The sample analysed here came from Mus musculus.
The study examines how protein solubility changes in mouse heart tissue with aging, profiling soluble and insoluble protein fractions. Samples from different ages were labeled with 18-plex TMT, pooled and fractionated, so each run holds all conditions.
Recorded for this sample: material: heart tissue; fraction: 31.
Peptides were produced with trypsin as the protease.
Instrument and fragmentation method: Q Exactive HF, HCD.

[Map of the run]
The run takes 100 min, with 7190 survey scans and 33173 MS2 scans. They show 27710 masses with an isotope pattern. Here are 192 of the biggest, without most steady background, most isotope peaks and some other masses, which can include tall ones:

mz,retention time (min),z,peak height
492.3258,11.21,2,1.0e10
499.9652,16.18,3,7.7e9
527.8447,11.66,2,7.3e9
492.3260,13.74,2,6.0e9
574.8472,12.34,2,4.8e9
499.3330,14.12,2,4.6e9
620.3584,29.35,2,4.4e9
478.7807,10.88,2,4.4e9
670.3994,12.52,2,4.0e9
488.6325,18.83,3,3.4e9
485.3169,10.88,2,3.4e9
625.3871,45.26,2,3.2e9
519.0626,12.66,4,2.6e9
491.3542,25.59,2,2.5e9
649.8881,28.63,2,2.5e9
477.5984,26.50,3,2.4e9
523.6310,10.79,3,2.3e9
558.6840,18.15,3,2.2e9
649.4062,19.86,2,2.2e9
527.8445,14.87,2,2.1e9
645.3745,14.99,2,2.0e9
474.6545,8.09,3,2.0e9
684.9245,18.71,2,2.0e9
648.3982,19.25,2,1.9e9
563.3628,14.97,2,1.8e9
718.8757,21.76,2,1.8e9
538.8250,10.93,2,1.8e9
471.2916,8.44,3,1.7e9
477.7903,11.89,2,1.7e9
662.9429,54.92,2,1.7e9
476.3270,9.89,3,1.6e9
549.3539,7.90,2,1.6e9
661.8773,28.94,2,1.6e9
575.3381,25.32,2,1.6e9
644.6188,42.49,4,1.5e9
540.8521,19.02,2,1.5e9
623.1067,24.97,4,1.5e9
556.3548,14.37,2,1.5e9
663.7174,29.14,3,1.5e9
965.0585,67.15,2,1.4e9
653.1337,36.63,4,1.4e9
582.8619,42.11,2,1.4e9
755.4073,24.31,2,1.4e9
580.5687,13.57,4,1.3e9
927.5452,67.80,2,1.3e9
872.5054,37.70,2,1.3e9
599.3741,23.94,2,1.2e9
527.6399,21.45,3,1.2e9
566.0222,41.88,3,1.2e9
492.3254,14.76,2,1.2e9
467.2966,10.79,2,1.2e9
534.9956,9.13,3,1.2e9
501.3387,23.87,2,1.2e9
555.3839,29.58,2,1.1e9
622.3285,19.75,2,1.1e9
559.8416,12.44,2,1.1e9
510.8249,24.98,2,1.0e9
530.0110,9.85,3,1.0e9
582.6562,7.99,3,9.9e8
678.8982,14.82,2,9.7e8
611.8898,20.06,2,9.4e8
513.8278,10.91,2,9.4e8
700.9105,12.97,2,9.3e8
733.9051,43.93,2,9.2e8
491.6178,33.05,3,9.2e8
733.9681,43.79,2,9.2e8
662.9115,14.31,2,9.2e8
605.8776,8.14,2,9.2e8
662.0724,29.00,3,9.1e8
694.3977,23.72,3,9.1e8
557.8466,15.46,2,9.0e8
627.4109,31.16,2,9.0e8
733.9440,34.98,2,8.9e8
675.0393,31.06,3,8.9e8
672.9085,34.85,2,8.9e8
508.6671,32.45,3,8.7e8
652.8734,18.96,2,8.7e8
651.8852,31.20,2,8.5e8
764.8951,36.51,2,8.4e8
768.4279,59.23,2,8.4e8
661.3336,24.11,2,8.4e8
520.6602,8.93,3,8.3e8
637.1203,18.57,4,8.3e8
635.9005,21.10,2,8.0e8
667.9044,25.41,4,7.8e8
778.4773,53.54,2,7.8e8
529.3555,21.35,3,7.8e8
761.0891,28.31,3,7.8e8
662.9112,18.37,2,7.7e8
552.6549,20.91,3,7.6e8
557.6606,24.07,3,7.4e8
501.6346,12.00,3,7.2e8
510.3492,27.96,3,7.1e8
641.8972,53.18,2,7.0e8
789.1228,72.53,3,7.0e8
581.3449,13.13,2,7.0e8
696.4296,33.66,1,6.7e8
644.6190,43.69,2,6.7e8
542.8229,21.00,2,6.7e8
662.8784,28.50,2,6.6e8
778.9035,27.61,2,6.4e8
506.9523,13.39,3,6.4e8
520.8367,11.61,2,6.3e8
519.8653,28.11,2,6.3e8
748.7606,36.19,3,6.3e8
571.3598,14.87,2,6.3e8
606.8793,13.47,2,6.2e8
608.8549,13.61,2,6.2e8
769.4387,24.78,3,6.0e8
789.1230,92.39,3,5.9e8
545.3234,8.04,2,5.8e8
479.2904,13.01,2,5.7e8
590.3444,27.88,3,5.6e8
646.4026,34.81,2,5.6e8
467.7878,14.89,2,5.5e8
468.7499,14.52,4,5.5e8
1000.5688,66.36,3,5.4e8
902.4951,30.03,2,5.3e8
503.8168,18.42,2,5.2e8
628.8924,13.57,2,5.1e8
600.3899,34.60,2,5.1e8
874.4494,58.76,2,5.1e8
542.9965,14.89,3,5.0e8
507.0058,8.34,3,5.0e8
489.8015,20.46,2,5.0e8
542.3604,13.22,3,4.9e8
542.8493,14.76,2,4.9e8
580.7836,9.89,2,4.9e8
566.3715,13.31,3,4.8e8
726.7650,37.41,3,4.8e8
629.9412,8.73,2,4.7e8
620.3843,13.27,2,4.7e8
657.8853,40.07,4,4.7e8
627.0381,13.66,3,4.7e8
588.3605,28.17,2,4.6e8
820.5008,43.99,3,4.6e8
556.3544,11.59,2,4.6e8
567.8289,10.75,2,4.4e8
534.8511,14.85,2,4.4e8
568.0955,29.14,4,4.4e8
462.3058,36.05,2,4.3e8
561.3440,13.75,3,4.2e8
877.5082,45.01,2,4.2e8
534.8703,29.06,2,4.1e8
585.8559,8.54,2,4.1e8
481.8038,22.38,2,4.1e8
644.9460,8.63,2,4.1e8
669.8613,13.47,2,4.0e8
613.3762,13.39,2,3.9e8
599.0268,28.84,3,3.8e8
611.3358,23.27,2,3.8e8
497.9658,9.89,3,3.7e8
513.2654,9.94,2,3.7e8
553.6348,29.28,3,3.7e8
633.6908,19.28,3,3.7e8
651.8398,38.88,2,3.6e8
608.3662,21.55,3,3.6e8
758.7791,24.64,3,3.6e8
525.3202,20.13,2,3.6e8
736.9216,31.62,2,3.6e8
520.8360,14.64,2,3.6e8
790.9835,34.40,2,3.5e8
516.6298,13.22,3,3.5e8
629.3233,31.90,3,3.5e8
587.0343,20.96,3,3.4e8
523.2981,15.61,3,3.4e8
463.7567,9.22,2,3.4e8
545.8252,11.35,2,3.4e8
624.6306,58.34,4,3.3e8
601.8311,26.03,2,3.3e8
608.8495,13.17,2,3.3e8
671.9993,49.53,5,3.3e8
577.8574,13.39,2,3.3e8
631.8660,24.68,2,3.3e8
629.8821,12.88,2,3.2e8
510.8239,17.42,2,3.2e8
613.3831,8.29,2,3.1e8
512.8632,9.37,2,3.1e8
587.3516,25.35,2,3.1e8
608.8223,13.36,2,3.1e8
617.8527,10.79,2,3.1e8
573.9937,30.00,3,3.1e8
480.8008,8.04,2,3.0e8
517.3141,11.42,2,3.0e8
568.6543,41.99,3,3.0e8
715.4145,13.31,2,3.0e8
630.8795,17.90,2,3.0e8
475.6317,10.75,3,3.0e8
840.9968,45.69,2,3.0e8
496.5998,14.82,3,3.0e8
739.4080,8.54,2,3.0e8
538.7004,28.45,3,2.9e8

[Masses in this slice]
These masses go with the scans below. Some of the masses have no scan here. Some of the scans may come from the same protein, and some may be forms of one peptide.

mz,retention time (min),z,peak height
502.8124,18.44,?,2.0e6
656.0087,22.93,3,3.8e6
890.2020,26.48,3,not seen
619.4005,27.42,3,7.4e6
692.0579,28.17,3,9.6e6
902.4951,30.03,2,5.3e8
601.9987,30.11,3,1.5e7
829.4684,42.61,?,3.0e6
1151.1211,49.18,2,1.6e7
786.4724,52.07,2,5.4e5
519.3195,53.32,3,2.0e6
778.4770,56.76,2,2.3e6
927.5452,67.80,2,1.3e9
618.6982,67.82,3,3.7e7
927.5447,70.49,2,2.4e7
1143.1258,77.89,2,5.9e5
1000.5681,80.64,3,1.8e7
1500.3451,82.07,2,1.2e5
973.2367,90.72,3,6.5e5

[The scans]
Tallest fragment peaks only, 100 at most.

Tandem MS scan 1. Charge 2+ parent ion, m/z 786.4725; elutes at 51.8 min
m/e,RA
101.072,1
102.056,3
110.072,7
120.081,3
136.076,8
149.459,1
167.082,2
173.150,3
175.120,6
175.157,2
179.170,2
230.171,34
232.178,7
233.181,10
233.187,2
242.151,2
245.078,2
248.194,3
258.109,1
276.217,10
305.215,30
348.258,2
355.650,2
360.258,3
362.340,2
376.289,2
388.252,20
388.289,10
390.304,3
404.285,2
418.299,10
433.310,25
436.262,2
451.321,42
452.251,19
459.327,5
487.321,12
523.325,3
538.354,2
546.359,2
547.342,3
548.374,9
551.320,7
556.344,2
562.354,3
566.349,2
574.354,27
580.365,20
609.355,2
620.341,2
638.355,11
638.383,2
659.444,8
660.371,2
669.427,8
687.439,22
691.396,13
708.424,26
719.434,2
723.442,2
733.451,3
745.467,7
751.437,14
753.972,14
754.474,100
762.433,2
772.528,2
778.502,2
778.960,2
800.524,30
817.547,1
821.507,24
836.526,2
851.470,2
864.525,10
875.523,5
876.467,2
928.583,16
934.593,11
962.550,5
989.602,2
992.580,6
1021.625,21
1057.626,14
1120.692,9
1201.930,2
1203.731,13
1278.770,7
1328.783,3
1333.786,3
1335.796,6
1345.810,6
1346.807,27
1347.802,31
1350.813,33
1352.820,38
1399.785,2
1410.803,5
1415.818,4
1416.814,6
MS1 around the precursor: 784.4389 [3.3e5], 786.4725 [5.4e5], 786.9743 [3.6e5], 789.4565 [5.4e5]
Potential peptides: {"(tmtpro)-M(ox)VSLLQEK(tmtpro)": 0.99}
Protein: Myosin-6 (Myh6, Q02566) (or a close relative)
Matched peaks: [(101.07, "immonium Q"), (102.06, "immonium E"), (305.22, "intact tag"), (433.31, "y1-H2O"), (451.32, "y1"), (452.25, "b1"), (487.32, "b2-CH4SO"), (523.33, "a2"), (551.32, "b2"), (562.35, "y2-H2O"), (574.35, "b3-CH4SO"), (580.37, "y2"), (620.34, "b3-H2O"), (638.36, "b3"), (687.44, "b4-CH4SO"), (691.40, "y3-NH3"), (708.42, "y3"), (723.44, "a4"), (751.44, "b4"), (754.47, "parent-CH4SO(2+)"), (800.52, "b5-CH4SO"), (821.51, "y4"), (836.53, "a5"), (864.53, "b5"), (928.58, "b6-CH4SO"), (934.59, "y5"), (992.58, "b6"), (1021.63, "y6"), (1057.63, "b7-CH4SO"), (1120.69, "y7")]

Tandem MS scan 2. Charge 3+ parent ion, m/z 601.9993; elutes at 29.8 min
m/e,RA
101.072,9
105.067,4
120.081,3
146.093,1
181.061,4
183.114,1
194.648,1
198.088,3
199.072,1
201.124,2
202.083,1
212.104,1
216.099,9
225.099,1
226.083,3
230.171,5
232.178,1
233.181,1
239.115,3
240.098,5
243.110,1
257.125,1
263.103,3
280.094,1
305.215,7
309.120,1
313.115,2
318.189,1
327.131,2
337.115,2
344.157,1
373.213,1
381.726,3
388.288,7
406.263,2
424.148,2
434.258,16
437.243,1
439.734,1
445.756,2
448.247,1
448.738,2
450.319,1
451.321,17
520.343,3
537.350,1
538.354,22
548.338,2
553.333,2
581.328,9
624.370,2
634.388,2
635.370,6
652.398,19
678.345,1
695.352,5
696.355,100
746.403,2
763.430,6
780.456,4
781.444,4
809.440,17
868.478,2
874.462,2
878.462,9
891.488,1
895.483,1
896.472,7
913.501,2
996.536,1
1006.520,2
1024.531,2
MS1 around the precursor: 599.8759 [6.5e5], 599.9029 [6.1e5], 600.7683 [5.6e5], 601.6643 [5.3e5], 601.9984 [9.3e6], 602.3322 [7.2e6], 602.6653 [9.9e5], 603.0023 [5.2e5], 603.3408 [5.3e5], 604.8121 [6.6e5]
Potential peptides: {"(tmtpro)-EFDISQQNSK(tmtpro)": 0.99}
Protein: Myosin-6 (Myh6, Q02566)
Matched peaks: [(101.07, "immonium Q"), (120.08, "immonium F"), (183.11, "int(IS-H2O)"), (198.09, "int(SQ-H2O)"), (201.12, "int(IS)"), (202.08, "int(NS)"), (216.10, "int(SQ)"), (243.11, "int(QN)"), (257.13, "int(QQ)"), (263.10, "int(FD)"), (305.22, "intact tag"), (318.19, "y3-NH3(2+)"), (344.16, "int(SQQ)"), (381.73, "y4-H2O(2+)"), (406.26, "a1"), (434.26, "b1"), (445.76, "y5-H2O(2+)"), (451.32, "y1"), (520.34, "y2-H2O"), (538.35, "y2"), (553.33, "a2"), (581.33, "b2"), (634.39, "y3-H2O"), (635.37, "y3-NH3"), (652.40, "y3"), (678.35, "b3-H2O"), (696.36, "b3"), (763.43, "y4-NH3"), (780.46, "y4"), (781.44, "a4"), (809.44, "b4"), (868.48, "a5"), (878.46, "b5-H2O"), (891.49, "y5-NH3"), (896.47, "b5"), (996.54, "a6"), (1006.52, "b6-H2O"), (1024.53, "b6")]

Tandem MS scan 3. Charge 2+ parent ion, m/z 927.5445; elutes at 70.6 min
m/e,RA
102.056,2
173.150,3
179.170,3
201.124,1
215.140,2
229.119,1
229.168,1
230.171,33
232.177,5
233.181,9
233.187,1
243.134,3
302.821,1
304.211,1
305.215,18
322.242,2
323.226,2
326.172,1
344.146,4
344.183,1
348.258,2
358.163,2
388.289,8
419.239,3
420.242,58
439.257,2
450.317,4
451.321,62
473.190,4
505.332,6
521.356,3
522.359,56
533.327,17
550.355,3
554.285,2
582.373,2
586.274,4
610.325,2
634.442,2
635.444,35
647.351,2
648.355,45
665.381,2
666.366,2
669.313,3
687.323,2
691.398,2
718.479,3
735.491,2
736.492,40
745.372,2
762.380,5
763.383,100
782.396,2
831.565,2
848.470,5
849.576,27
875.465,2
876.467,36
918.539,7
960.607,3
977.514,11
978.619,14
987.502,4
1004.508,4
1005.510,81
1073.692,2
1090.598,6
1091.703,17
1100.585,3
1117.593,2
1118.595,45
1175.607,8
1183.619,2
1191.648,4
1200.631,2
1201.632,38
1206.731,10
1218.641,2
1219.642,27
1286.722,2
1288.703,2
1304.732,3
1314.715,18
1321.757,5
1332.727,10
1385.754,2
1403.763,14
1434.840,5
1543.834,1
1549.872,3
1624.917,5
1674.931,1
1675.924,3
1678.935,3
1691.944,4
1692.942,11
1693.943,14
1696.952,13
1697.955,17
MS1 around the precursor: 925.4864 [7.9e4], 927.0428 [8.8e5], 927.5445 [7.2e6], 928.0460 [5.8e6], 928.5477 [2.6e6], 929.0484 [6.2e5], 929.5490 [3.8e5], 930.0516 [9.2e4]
Potential peptides: {"(tmtpro)-DIDDLELTLAK(tmtpro)": 0.99}
Protein: Myosin-6 (Myh6, Q02566) (or a close relative)
Matched peaks: [(102.06, "immonium E"), (201.12, "int(ID-CO)"), (215.14, "int(LT)"), (229.12, "int(ID)"), (243.13, "int(LE)"), (305.22, "intact tag"), (326.17, "int(ELT-H2O)"), (344.15, "int(IDD)"), (344.18, "int(ELT)"), (358.16, "int(DLE)"), (420.24, "b1"), (451.32, "y1"), (473.19, "int(DDLE)"), (505.33, "a2"), (522.36, "y2"), (533.33, "b2"), (635.44, "y3"), (648.36, "b3"), (718.48, "y4-H2O"), (736.49, "y4"), (745.37, "b4-H2O"), (763.38, "b4"), (831.57, "y5-H2O"), (848.47, "a5"), (849.58, "y5"), (876.47, "b5"), (918.54, "parent-H2O(2+)"), (960.61, "y6-H2O"), (977.51, "a6"), (978.62, "y6"), (987.50, "b6-H2O"), (1005.51, "b6"), (1073.69, "y7-H2O"), (1090.60, "a7"), (1091.70, "y7"), (1100.59, "b7-H2O"), (1118.60, "b7"), (1191.65, "a8"), (1201.63, "b8-H2O"), (1206.73, "y8"), (1219.64, "b8"), (1304.73, "y9-NH3"), (1314.72, "b9-H2O"), (1321.76, "y9"), (1332.73, "b9"), (1385.75, "b10-H2O"), (1403.76, "b10"), (1434.84, "y10")]

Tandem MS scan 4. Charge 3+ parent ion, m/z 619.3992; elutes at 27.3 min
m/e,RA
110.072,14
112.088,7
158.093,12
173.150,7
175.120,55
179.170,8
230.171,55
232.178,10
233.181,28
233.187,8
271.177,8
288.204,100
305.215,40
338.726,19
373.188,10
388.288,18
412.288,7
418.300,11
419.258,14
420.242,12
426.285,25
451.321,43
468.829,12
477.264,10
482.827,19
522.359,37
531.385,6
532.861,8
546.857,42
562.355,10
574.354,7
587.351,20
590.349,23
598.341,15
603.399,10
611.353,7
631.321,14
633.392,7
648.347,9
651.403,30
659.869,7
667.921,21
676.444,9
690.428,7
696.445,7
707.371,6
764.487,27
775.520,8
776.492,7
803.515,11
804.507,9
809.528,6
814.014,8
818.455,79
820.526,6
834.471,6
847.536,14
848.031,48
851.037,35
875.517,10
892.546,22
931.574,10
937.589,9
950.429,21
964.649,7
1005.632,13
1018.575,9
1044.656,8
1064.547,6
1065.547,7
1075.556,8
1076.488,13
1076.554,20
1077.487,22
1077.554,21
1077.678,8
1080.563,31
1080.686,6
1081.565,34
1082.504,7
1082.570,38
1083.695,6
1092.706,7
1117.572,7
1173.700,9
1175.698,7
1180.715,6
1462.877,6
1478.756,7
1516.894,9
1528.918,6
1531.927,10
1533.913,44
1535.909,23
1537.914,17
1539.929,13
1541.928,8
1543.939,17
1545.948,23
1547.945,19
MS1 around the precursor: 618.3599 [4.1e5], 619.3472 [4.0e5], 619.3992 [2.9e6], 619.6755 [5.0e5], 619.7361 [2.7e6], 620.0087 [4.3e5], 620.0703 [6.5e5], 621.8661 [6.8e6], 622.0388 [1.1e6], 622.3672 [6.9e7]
Potential peptides: {"(tmtpro)-NK(tmtpro)IQLEAK(tmtpro)": 0.99}
Protein: Myosin-6 (Myh6, Q02566) (or a close relative)
Matched peaks: [(305.22, "intact tag"), (419.26, "b1"), (426.29, "b2(2+)"), (451.32, "y1"), (482.83, "b3(2+)"), (522.36, "y2"), (546.86, "b4(2+)"), (603.40, "b5(2+)"), (633.39, "y3-H2O"), (651.40, "y3"), (667.92, "b6(2+)"), (764.49, "y4"), (875.52, "y5-NH3"), (892.55, "y5"), (964.65, "b3"), (1005.63, "y6"), (1092.71, "b4")]

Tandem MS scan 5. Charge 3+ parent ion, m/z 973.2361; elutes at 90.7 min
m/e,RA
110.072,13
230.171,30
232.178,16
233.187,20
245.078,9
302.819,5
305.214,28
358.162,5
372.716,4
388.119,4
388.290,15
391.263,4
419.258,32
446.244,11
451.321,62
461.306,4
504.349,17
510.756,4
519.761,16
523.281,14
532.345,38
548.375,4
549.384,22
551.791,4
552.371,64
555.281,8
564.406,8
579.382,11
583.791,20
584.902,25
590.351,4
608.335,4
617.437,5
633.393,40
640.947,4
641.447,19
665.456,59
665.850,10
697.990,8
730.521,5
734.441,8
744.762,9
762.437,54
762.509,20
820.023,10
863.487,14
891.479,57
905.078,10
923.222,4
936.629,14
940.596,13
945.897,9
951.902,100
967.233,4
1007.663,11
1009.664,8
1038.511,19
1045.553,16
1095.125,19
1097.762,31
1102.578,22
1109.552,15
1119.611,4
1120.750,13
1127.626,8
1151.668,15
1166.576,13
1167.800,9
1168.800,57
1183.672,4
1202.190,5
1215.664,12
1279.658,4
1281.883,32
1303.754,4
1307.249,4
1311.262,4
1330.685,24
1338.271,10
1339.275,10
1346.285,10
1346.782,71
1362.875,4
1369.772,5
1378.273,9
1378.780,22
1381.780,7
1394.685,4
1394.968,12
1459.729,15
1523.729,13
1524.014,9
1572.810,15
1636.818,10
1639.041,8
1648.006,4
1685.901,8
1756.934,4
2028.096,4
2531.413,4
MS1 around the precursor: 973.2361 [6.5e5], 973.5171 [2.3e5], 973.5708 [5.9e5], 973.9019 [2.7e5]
Potential peptides: {"(tmtpro)-NLTEEM(ox)AGLDEIIAK(tmtpro)LTK(tmtpro)": 0.99}
Protein: Myosin-6 (Myh6, Q02566)
Matched peaks: [(245.08, "int(DE)"), (305.21, "intact tag"), (358.16, "int(LDE)"), (391.26, "a1"), (419.26, "b1"), (451.32, "y1"), (504.35, "a2"), (532.35, "b2"), (549.38, "y4(2+)"), (552.37, "y2"), (584.90, "y5(2+)"), (617.44, "int(IAK(tmtpro))"), (633.39, "b3"), (641.45, "y6(2+)"), (665.46, "y3"), (697.99, "y7(2+)"), (730.52, "int(IIAK(tmtpro))"), (734.44, "a4"), (762.44, "b4"), (762.51, "y8(2+)"), (820.02, "y9(2+)"), (863.49, "a5"), (891.48, "b5"), (905.08, "y11(2+)"), (940.60, "y12(2+)"), (951.90, "parent-CH4SO(3+)"), (967.23, "parent-H2O(3+)"), (1038.51, "b6"), (1045.55, "b7-CH4SO"), (1097.76, "y4"), (1102.58, "b8-CH4SO"), (1109.55, "b7"), (1166.58, "b8"), (1168.80, "y5"), (1183.67, "b16(2+)"), (1215.66, "b9-CH4SO"), (1279.66, "b9"), (1281.88, "y6"), (1330.69, "b10-CH4SO"), (1394.69, "b10"), (1394.97, "y7"), (1459.73, "b11-CH4SO"), (1523.73, "b11"), (1524.01, "y8"), (1572.81, "b12-CH4SO"), (1636.82, "b12"), (1639.04, "y9"), (1685.90, "b13-CH4SO"), (1756.93, "b14-CH4SO")]

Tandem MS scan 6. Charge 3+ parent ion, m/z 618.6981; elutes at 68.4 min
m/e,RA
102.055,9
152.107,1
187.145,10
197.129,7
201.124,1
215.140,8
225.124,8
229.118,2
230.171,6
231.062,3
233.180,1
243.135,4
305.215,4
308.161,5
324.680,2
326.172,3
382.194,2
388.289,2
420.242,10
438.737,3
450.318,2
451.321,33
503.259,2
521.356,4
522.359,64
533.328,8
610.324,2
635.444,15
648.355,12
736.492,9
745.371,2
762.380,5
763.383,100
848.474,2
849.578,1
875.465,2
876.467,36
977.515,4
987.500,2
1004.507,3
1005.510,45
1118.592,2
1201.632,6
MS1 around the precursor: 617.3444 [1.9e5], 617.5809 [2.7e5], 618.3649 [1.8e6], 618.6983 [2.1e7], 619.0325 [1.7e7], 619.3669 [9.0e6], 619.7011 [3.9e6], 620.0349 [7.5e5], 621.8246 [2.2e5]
Same neutral mass as scan 3, at another charge, but 2 min earlier. Recurring here: scan 3's b5, b6, b7, y1, y2, y3, y4 and y5.
Potential peptides: {"(tmtpro)-DIDDLELTLAK(tmtpro)": 0.99}
Protein: Myosin-6 (Myh6, Q02566) (or a close relative)
Matched peaks: [(102.06, "immonium E"), (187.15, "int(LT-CO)"), (197.13, "int(LT-H2O)"), (201.12, "int(ID-CO)"), (215.14, "int(LT)"), (225.12, "int(LE-H2O)"), (229.12, "int(ID)"), (231.06, "int(DD)"), (243.14, "int(LE)"), (305.22, "intact tag"), (420.24, "b1"), (451.32, "y1"), (522.36, "y2"), (533.33, "b2"), (635.44, "y3"), (648.36, "b3"), (736.49, "y4"), (745.37, "b4-H2O"), (763.38, "b4"), (848.47, "a5"), (849.58, "y5"), (876.47, "b5"), (977.52, "a6"), (987.50, "b6-H2O"), (1005.51, "b6"), (1118.59, "b7"), (1201.63, "b8-H2O")]

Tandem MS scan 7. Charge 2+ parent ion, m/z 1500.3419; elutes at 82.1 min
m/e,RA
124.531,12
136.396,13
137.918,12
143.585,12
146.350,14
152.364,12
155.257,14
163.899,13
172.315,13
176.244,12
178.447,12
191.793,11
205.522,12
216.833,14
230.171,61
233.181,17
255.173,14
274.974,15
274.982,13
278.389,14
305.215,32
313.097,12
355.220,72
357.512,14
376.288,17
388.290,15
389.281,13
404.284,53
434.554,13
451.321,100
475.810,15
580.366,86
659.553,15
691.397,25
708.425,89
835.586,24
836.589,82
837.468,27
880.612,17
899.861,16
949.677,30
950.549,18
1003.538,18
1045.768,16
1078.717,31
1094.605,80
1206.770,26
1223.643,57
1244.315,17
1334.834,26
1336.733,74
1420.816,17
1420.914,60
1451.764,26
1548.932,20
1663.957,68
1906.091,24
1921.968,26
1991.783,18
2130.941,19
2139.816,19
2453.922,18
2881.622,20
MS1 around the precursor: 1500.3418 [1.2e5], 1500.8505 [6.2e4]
Potential peptides: {"(tmtpro)-VK(tmtpro)LEQQVDDLEGSLEQEK(tmtpro)": 0.99}
Protein: Myosin-6 (Myh6, Q02566) (or a close relative)
Matched peaks: [(305.22, "intact tag"), (376.29, "a1"), (404.28, "b1"), (451.32, "y1"), (580.37, "y2"), (691.40, "y3-NH3"), (708.43, "y3"), (836.59, "b2"), (837.47, "y4"), (949.68, "b3"), (950.55, "y5"), (1078.72, "b4"), (1094.61, "y7"), (1206.77, "b5"), (1223.64, "y8"), (1334.83, "b6"), (1336.73, "y9"), (1451.76, "y10"), (1548.93, "b8"), (1663.96, "b9"), (1906.09, "b11"), (1921.97, "y14")]

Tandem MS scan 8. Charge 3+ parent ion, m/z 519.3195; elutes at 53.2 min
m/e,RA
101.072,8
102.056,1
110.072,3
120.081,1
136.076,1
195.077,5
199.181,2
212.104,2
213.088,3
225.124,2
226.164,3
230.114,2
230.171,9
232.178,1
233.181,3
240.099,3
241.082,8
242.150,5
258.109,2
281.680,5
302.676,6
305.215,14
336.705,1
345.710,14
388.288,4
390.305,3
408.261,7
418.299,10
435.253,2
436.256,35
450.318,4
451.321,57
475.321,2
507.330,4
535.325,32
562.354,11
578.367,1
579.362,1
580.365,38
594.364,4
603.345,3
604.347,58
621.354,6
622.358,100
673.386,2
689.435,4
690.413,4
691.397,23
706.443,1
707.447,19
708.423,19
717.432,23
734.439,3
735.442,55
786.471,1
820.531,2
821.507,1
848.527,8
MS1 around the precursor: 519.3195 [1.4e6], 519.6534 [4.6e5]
Compared with scan 1, this peptide measures about 15.99 Da lighter. The peaks in common include that scan's y1, y2, y3 and y4. Moved by the same mass: scan 1's b1 to 436.26, b2 to 535.33, b3 to 622.36, b4 to 735.44, b5 to 848.53.
Potential peptides: {"(tmtpro)-MVSLLQEK(tmtpro)": 0.99}
Protein: Myosin-6 (Myh6, Q02566) (or a close relative)
Matched peaks: [(101.07, "immonium Q"), (102.06, "immonium E"), (226.16, "y1(2+)"), (230.11, "int(QE-CO)"), (240.10, "int(QE-H2O)"), (242.15, "int(LQ)"), (258.11, "int(QE)"), (281.68, "y2-H2O(2+)"), (305.22, "intact tag"), (345.71, "y3-H2O(2+)"), (408.26, "a1"), (436.26, "b1"), (451.32, "y1"), (507.33, "a2"), (535.33, "b2"), (562.35, "y2-H2O"), (580.37, "y2"), (594.36, "a3"), (604.35, "b3-H2O"), (622.36, "b3"), (690.41, "y3-H2O"), (691.40, "y3-NH3"), (707.45, "a4"), (708.42, "y3"), (717.43, "b4-H2O"), (735.44, "b4"), (820.53, "a5"), (821.51, "y4"), (848.53, "b5")]

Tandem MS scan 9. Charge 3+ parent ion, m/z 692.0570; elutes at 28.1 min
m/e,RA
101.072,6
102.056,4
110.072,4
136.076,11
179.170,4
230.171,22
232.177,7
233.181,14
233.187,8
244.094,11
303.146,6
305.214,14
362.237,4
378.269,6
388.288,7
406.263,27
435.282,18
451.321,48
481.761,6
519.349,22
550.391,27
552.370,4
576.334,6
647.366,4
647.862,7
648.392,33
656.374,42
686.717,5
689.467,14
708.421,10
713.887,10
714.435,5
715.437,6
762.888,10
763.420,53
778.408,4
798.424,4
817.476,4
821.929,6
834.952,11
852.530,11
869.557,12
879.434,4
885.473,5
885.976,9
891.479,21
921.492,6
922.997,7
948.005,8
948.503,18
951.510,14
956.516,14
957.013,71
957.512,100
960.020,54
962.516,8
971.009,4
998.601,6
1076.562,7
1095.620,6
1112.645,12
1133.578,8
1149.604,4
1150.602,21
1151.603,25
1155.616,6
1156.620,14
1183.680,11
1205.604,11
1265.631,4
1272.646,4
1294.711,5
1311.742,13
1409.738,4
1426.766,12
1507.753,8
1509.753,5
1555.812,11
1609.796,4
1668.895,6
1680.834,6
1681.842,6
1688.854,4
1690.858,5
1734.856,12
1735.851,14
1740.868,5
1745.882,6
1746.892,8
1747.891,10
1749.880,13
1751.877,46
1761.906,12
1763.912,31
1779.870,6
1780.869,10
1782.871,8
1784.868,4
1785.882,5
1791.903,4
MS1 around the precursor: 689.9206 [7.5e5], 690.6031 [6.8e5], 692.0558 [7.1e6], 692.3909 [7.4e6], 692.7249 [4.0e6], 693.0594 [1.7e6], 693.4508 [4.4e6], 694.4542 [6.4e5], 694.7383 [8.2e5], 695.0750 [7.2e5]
Potential peptides: {"(tmtpro)-TLEDQANEYRVK(tmtpro)": 0.99}
Protein: Myosin-6 (Myh6, Q02566)
Matched peaks: [(101.07, "immonium Q"), (102.06, "immonium E"), (136.08, "immonium Y"), (305.21, "intact tag"), (378.27, "a1"), (406.26, "b1"), (435.28, "y4(2+)"), (451.32, "y1"), (519.35, "b2"), (550.39, "y2"), (647.37, "y8-H2O(2+)"), (647.86, "y8-NH3(2+)"), (648.39, "b3"), (656.37, "y8(2+)"), (689.47, "y3-NH3"), (713.89, "y9(2+)"), (762.89, "b10(2+)"), (763.42, "b4"), (778.41, "y10(2+)"), (834.95, "y11(2+)"), (852.53, "y4-NH3"), (869.56, "y4"), (891.48, "b5"), (962.52, "b6"), (998.60, "y5"), (1076.56, "b7"), (1095.62, "y6-NH3"), (1112.65, "y6"), (1183.68, "y7"), (1205.60, "b8"), (1294.71, "y8-NH3"), (1311.74, "y8"), (1409.74, "y9-NH3"), (1426.77, "y9"), (1507.75, "b10-NH3"), (1555.81, "y10"), (1668.90, "y11")]

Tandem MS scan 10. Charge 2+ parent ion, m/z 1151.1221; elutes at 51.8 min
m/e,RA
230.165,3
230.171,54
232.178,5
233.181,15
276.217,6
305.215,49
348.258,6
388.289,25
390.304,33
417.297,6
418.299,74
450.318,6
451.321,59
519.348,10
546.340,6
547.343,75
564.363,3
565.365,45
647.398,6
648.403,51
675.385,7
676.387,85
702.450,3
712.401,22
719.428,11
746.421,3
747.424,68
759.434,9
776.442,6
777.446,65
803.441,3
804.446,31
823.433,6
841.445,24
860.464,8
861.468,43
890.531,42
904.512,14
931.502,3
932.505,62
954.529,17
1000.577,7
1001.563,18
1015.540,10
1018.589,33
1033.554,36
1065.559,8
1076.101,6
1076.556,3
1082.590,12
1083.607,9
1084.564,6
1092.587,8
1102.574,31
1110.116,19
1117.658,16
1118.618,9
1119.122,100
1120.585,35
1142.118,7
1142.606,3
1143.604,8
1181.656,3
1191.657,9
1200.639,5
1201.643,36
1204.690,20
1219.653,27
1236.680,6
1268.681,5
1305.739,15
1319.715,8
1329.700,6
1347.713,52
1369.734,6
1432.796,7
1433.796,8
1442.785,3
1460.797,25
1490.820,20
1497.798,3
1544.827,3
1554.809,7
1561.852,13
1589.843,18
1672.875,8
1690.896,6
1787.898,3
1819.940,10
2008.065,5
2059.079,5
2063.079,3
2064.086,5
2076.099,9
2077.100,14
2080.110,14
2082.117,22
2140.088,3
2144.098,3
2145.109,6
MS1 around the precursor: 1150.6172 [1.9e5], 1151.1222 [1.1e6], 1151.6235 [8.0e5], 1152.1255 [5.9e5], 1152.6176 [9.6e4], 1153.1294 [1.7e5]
Potential peptides: {"(tmtpro)-LEEAGGATSVQIEM(ox)NK(tmtpro)": 0.99}
Protein: Myosin-6 (Myh6, Q02566) (or a close relative)
Matched peaks: [(305.22, "intact tag"), (390.30, "a1"), (418.30, "b1"), (451.32, "y1"), (519.35, "a2"), (547.34, "b2"), (565.37, "y2"), (648.40, "y3-CH4SO"), (676.39, "b3"), (712.40, "y3"), (719.43, "a4"), (747.42, "b4"), (777.45, "y4-CH4SO"), (804.45, "b5"), (823.43, "y4-H2O"), (841.45, "y4"), (861.47, "b6"), (890.53, "y5-CH4SO"), (904.51, "a7"), (932.51, "b7"), (954.53, "y5"), (1015.54, "b8-H2O"), (1018.59, "y6-CH4SO"), (1033.55, "b8"), (1065.56, "y6-NH3"), (1082.59, "y6"), (1092.59, "a9"), (1102.57, "b9-H2O"), (1117.66, "y7-CH4SO"), (1119.12, "parent-CH4SO(2+)"), (1120.59, "b9"), (1142.12, "parent-H2O(2+)"), (1142.61, "parent-NH3(2+)"), (1181.66, "y7"), (1191.66, "a10"), (1201.64, "b10-H2O"), (1204.69, "y8-CH4SO"), (1219.65, "b10"), (1268.68, "y8"), (1305.74, "y9-CH4SO"), (1319.72, "a11"), (1329.70, "b11-H2O"), (1347.71, "b11"), (1369.73, "y9"), (1432.80, "a12"), (1433.80, "y11-CH4SO"), (1442.79, "b12-H2O"), (1460.80, "b12"), (1490.82, "y12-CH4SO"), (1497.80, "y11"), (1554.81, "y12"), (1561.85, "a13"), (1589.84, "b13"), (1672.88, "b14-CH4SO"), (1690.90, "y14-CH4SO"), (1819.94, "y15-CH4SO")]

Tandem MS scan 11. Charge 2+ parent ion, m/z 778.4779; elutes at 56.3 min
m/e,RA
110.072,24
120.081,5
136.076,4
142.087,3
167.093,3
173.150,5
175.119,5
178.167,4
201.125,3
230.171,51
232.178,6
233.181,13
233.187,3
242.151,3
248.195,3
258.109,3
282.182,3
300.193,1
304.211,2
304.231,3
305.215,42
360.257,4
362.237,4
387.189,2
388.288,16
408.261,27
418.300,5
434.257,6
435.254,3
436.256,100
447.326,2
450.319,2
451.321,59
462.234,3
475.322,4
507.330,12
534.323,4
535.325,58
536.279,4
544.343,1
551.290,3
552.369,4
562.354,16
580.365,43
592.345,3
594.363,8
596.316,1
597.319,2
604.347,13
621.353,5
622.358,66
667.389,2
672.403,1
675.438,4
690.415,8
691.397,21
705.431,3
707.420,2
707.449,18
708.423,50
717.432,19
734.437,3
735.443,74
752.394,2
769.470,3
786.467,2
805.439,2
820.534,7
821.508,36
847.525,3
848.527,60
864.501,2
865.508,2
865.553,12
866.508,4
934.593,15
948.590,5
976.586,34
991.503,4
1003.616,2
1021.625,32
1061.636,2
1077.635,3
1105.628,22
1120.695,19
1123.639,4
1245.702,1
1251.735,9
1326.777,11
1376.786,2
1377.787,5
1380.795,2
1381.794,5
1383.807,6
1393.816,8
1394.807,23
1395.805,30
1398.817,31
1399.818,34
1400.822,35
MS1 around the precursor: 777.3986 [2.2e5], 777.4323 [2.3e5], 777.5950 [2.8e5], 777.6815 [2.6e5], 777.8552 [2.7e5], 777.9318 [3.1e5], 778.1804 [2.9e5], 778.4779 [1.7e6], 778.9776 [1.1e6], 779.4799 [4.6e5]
Same neutral mass as scan 8, at another charge, but 3 min later. Recurring here: that scan's b2, b3, b4, b5, y1, y2, y3 and y4.
Potential peptides: {"(tmtpro)-MVSLLQEK(tmtpro)": 0.99}
Protein: Myosin-6 (Myh6, Q02566) (or a close relative)
Matched peaks: [(201.13, "int(SL)"), (242.15, "int(LQ)"), (258.11, "int(QE)"), (282.18, "int(VSL-H2O)"), (300.19, "int(VSL)"), (305.22, "intact tag"), (408.26, "a1"), (436.26, "b1"), (451.32, "y1"), (507.33, "a2"), (535.33, "b2"), (562.35, "y2-H2O"), (580.37, "y2"), (594.36, "a3"), (604.35, "b3-H2O"), (622.36, "b3"), (690.42, "y3-H2O"), (691.40, "y3-NH3"), (707.45, "a4"), (708.42, "y3"), (717.43, "b4-H2O"), (735.44, "b4"), (769.47, "parent-H2O(2+)"), (820.53, "a5"), (821.51, "y4"), (848.53, "b5"), (934.59, "y5"), (948.59, "a6"), (976.59, "b6"), (1003.62, "y6-H2O"), (1021.63, "y6"), (1077.64, "a7"), (1105.63, "b7"), (1120.70, "y7")]

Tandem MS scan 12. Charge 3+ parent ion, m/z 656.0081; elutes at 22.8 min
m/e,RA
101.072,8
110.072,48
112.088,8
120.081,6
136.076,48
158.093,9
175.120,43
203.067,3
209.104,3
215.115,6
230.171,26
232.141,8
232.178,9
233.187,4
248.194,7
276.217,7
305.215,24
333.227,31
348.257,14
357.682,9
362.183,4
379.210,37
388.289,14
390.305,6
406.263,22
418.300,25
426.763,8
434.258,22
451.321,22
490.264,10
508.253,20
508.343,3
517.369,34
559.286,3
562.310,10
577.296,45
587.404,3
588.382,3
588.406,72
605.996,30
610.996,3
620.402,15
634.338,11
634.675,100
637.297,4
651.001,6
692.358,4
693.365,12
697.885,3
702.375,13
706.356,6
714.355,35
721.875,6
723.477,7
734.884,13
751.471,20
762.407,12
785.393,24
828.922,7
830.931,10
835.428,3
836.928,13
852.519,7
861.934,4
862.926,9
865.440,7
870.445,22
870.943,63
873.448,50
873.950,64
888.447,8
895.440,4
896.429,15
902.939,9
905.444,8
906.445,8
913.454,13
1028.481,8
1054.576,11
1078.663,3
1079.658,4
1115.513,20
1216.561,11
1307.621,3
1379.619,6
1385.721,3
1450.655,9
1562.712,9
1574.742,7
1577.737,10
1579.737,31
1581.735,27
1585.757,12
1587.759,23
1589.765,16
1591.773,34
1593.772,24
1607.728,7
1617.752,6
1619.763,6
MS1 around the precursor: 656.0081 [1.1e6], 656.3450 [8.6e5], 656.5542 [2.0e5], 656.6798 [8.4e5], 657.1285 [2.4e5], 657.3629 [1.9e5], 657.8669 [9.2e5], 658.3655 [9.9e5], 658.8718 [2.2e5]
Potential peptides: {"(tmtpro)-EM(ox)ANMK(tmtpro)EEFGR": 0.85}
Protein: Myosin-6 (Myh6, Q02566)
Matched peaks: [(112.09, "immonium R-NH3"), (120.08, "immonium F"), (158.09, "y1-NH3"), (175.12, "y1"), (215.12, "y2-NH3"), (232.14, "y2"), (305.22, "intact tag"), (362.18, "y3-NH3"), (379.21, "y3"), (406.26, "a1"), (434.26, "b1"), (508.25, "y4"), (634.68, "parent-CH4SO(3+)"), (637.30, "y5"), (693.37, "y9(2+)"), (702.38, "b4-CH4SO"), (1385.72, "y9")]
Probable co-eluting peptide: (tmtpro)-LVAYTSDQAHSSVER (3+), giving y4 490.26, b2 517.37, y5 577.30, b3 588.41, y6 714.36, b4 751.47, y7 785.39, b5 852.52, y8 913.45, y9 1028.48, b7 1054.58, y10 1115.51, y11 1216.56, y12 1379.62, y13 1450.66

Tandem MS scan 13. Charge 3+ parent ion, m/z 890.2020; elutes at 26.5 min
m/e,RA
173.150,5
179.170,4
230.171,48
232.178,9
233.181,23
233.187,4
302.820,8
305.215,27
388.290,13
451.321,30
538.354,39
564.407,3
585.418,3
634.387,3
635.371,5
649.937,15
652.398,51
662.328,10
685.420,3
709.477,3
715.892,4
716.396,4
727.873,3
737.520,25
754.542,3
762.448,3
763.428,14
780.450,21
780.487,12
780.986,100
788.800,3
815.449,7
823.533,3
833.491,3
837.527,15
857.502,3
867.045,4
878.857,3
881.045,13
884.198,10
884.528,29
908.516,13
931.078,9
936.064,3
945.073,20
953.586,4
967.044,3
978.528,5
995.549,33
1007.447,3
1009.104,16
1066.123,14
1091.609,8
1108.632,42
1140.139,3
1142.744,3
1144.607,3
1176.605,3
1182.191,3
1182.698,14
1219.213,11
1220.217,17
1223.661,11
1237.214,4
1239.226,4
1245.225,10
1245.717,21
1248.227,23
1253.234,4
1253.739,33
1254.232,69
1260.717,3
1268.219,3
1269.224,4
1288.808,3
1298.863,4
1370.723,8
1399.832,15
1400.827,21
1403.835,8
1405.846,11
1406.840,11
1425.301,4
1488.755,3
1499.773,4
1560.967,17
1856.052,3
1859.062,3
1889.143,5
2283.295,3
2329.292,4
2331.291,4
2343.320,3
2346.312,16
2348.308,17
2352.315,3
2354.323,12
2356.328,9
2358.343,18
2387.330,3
Relative to scan 2, this peptide measures about 864.61 Da heavier. The peaks in common include that scan's y1, y2, y3 and y4. Moved by the same mass: that scan's b1 to 1298.86 (b3 here), b3 to 1560.97 (b5 here), b6 to 1889.14 (b8 here).
Potential peptides: {"(tmtpro)-K(tmtpro)K(tmtpro)EFDISQQNSK(tmtpro)": 0.99}
Protein: Myosin-6 (Myh6, Q02566)
Matched peaks: [(305.22, "intact tag"), (451.32, "y1"), (538.35, "y2"), (585.42, "b2(2+)"), (634.39, "y3-H2O"), (635.37, "y3-NH3"), (649.94, "b3(2+)"), (652.40, "y3"), (737.52, "b1"), (762.45, "y4-H2O"), (763.43, "y4-NH3"), (780.45, "y4"), (780.99, "b5(2+)"), (837.53, "b6(2+)"), (881.05, "b7(2+)"), (884.20, "parent-H2O(3+)"), (884.53, "parent-NH3(3+)"), (908.52, "y5"), (936.06, "b8-H2O(2+)"), (945.07, "b8(2+)"), (978.53, "y6-NH3"), (995.55, "y6"), (1009.10, "b9(2+)"), (1066.12, "b10(2+)"), (1091.61, "y7-NH3"), (1108.63, "y7"), (1223.66, "y8"), (1298.86, "b3"), (1370.72, "y9"), (1499.77, "y10"), (1560.97, "b5"), (1889.14, "b8")]

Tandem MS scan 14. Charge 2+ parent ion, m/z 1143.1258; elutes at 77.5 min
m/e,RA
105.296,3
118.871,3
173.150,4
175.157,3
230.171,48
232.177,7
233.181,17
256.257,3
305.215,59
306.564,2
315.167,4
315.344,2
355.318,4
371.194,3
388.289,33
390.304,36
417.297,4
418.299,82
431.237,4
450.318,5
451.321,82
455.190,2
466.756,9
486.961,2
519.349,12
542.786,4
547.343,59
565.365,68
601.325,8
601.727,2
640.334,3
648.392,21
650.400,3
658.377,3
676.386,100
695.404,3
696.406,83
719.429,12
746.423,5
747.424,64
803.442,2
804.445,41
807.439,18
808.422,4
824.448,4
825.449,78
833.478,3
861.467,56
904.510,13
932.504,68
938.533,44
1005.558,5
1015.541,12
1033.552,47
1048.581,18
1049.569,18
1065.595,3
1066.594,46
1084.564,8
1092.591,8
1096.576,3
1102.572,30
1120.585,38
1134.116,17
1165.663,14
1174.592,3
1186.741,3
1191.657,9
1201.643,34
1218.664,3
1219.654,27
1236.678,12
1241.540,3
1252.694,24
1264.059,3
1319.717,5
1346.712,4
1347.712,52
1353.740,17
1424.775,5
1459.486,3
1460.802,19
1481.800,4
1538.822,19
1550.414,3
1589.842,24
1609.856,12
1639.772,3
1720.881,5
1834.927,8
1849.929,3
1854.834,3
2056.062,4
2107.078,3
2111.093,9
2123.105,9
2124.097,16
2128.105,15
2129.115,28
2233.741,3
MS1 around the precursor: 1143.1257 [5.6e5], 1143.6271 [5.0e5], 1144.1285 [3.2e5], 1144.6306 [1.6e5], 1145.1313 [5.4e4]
Compared with scan 10, this peptide measures about 15.99 Da lighter. The peaks in common include that scan's b8, b9, b10, b11, b12, b13, y1 and y2. Moved by the same mass: scan 10's y3 to 696.41, y4 to 825.45, y5 to 938.53, y6 to 1066.59, y7 to 1165.66.
Potential peptides: {"(tmtpro)-LEEAGGATSVQIEMNK(tmtpro)": 0.99}
Protein: Myosin-6 (Myh6, Q02566) (or a close relative)
Matched peaks: [(305.22, "intact tag"), (315.17, "int(SVQ)"), (371.19, "int(QIE)"), (390.30, "a1"), (418.30, "b1"), (451.32, "y1"), (519.35, "a2"), (547.34, "b2"), (565.37, "y2"), (648.39, "a3"), (658.38, "b3-H2O"), (676.39, "b3"), (696.41, "y3"), (719.43, "a4"), (747.42, "b4"), (804.45, "b5"), (807.44, "y4-H2O"), (808.42, "y4-NH3"), (825.45, "y4"), (861.47, "b6"), (904.51, "a7"), (932.50, "b7"), (938.53, "y5"), (1005.56, "a8"), (1015.54, "b8-H2O"), (1033.55, "b8"), (1048.58, "y6-H2O"), (1049.57, "y6-NH3"), (1066.59, "y6"), (1092.59, "a9"), (1102.57, "b9-H2O"), (1120.59, "b9"), (1134.12, "parent-H2O(2+)"), (1165.66, "y7"), (1191.66, "a10"), (1201.64, "b10-H2O"), (1219.65, "b10"), (1252.69, "y8"), (1319.72, "a11"), (1347.71, "b11"), (1353.74, "y9"), (1424.78, "y10"), (1460.80, "b12"), (1481.80, "y11"), (1538.82, "y12"), (1589.84, "b13"), (1609.86, "y13"), (1720.88, "b14"), (1834.93, "b15"), (1849.93, "y15-H2O")]

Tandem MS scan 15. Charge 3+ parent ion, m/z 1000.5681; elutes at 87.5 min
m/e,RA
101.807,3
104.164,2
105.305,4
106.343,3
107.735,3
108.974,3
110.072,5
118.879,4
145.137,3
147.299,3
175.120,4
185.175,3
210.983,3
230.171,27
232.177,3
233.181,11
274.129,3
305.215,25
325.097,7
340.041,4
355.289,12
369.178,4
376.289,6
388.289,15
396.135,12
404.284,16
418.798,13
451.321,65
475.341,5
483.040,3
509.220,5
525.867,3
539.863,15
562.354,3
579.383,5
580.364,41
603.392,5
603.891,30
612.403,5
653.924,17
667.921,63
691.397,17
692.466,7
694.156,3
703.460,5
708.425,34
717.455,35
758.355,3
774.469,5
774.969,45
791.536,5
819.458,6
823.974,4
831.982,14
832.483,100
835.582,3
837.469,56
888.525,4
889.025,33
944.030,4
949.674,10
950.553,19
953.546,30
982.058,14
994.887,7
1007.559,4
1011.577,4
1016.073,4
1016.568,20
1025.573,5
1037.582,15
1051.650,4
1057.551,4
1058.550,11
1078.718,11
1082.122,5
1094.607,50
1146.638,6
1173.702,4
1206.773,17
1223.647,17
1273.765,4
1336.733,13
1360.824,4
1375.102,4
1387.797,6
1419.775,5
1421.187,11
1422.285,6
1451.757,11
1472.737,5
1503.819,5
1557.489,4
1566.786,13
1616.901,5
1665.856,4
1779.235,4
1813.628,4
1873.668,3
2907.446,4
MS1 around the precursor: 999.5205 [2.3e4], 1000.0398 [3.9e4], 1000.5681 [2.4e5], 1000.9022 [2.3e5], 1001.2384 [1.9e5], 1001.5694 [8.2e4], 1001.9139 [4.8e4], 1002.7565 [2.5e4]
The same neutral mass as scan 7, in a different charge state, but 5 min later. Shared peaks include scan 7's y2, y3, y4, y5, y7, y8, y9 and y10.
Potential peptides: {"(tmtpro)-VK(tmtpro)LEQQVDDLEGSLEQEK(tmtpro)": 0.99}
Protein: Myosin-6 (Myh6, Q02566) (or a close relative)
Matched peaks: [(305.22, "intact tag"), (376.29, "a1"), (404.28, "b1"), (418.80, "b2(2+)"), (451.32, "y1"), (475.34, "b3(2+)"), (539.86, "b4(2+)"), (562.35, "y2-H2O"), (580.36, "y2"), (603.89, "b5(2+)"), (667.92, "b6(2+)"), (691.40, "y3-NH3"), (708.43, "y3"), (717.46, "b7(2+)"), (774.97, "b8(2+)"), (819.46, "y4-H2O"), (823.97, "b9-NH3(2+)"), (832.48, "b9(2+)"), (837.47, "y4"), (889.03, "b10(2+)"), (949.67, "b3"), (950.55, "y5"), (953.55, "b11(2+)"), (982.06, "b12(2+)"), (994.89, "parent-NH3(3+)"), (1016.57, "b13-H2O(2+)"), (1025.57, "b13(2+)"), (1037.58, "y6"), (1078.72, "b4"), (1082.12, "b14(2+)"), (1094.61, "y7"), (1146.64, "b15(2+)"), (1206.77, "b5"), (1223.65, "y8"), (1336.73, "y9"), (1451.76, "y10"), (1566.79, "y11"), (1665.86, "y12")]

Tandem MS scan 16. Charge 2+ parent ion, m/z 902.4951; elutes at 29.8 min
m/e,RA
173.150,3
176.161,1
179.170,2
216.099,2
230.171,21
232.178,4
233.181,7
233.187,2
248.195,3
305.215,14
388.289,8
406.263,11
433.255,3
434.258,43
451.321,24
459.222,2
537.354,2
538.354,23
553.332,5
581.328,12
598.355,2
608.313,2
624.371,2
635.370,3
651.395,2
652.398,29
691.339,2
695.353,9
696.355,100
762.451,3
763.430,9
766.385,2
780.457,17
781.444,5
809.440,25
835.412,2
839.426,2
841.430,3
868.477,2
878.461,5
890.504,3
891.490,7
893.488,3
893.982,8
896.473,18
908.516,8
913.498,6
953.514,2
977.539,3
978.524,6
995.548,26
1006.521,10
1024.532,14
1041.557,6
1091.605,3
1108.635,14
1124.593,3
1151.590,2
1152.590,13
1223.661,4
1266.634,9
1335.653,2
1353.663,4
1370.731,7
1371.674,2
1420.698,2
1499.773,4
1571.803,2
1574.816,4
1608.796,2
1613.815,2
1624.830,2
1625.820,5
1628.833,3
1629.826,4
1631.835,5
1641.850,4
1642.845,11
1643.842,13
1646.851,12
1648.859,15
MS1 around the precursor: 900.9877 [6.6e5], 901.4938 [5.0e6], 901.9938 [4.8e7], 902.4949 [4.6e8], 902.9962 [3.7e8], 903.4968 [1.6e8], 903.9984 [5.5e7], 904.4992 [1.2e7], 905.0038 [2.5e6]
The same neutral mass as scan 2, in a different charge state and at about the same time. Shared peaks include scan 2's b3, b4, b5, b6, y1, y2, y3 and y4.
Potential peptides: {"(tmtpro)-EFDISQQNSK(tmtpro)": 0.99}
Protein: Myosin-6 (Myh6, Q02566)
Matched peaks: [(216.10, "int(SQ)"), (305.22, "intact tag"), (406.26, "a1"), (434.26, "b1"), (451.32, "y1"), (538.35, "y2"), (553.33, "a2"), (581.33, "b2"), (635.37, "y3-NH3"), (652.40, "y3"), (696.36, "b3"), (762.45, "y4-H2O"), (763.43, "y4-NH3"), (780.46, "y4"), (781.44, "a4"), (809.44, "b4"), (868.48, "a5"), (878.46, "b5-H2O"), (890.50, "y5-H2O"), (891.49, "y5-NH3"), (893.49, "parent-H2O(2+)"), (893.98, "parent-NH3(2+)"), (896.47, "b5"), (908.52, "y5"), (977.54, "y6-H2O"), (978.52, "y6-NH3"), (995.55, "y6"), (1006.52, "b6-H2O"), (1024.53, "b6"), (1091.61, "y7-NH3"), (1108.64, "y7"), (1124.59, "a7"), (1152.59, "b7"), (1223.66, "y8"), (1266.63, "b8"), (1335.65, "b9-H2O"), (1353.66, "b9"), (1370.73, "y9")]

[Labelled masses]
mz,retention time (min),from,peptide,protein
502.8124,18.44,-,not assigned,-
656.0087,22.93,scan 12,(tmtpro)-EM(ox)ANMK(tmtpro)EEFGR,Myh6
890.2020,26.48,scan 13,(tmtpro)-K(tmtpro)K(tmtpro)EFDISQQNSK(tmtpro),Myh6
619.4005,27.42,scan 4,(tmtpro)-NK(tmtpro)IQLEAK(tmtpro),Myh6 (or a close relative)
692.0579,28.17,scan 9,(tmtpro)-TLEDQANEYRVK(tmtpro),Myh6
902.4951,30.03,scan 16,(tmtpro)-EFDISQQNSK(tmtpro),Myh6
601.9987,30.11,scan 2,(tmtpro)-EFDISQQNSK(tmtpro),Myh6
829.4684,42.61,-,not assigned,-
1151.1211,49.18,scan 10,(tmtpro)-LEEAGGATSVQIEM(ox)NK(tmtpro),Myh6 (or a close relative)
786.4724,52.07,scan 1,(tmtpro)-M(ox)VSLLQEK(tmtpro),Myh6 (or a close relative)
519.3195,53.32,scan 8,(tmtpro)-MVSLLQEK(tmtpro),Myh6 (or a close relative)
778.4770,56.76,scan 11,(tmtpro)-MVSLLQEK(tmtpro),Myh6 (or a close relative)
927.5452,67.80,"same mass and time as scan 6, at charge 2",(tmtpro)-DIDDLELTLAK(tmtpro),Myh6 (or a close relative)
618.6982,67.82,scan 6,(tmtpro)-DIDDLELTLAK(tmtpro),Myh6 (or a close relative)
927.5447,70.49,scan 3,(tmtpro)-DIDDLELTLAK(tmtpro),Myh6 (or a close relative)
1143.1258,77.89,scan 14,(tmtpro)-LEEAGGATSVQIEMNK(tmtpro),Myh6 (or a close relative)
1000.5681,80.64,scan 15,(tmtpro)-VK(tmtpro)LEQQVDDLEGSLEQEK(tmtpro),Myh6 (or a close relative)
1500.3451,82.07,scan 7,(tmtpro)-VK(tmtpro)LEQQVDDLEGSLEQEK(tmtpro),Myh6 (or a close relative)
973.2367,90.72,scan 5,(tmtpro)-NLTEEM(ox)AGLDEIIAK(tmtpro)LTK(tmtpro),Myh6

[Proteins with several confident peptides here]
- Scans 1, 2, 3, 4, 5, 6, 7, 8, 9, 10, 11, 12, 13, 14, 15 and 16: 10 peptides of Myosin-6 (Myh6, Q02566). These scans cover residues 850-860, 879-886, 913-920, 955-965, 979-996, 1027-1044, 1084-1095, 1152-1167 and 1253-1264 of its 1938 residues. 5 of the peptides could also come from a close relative.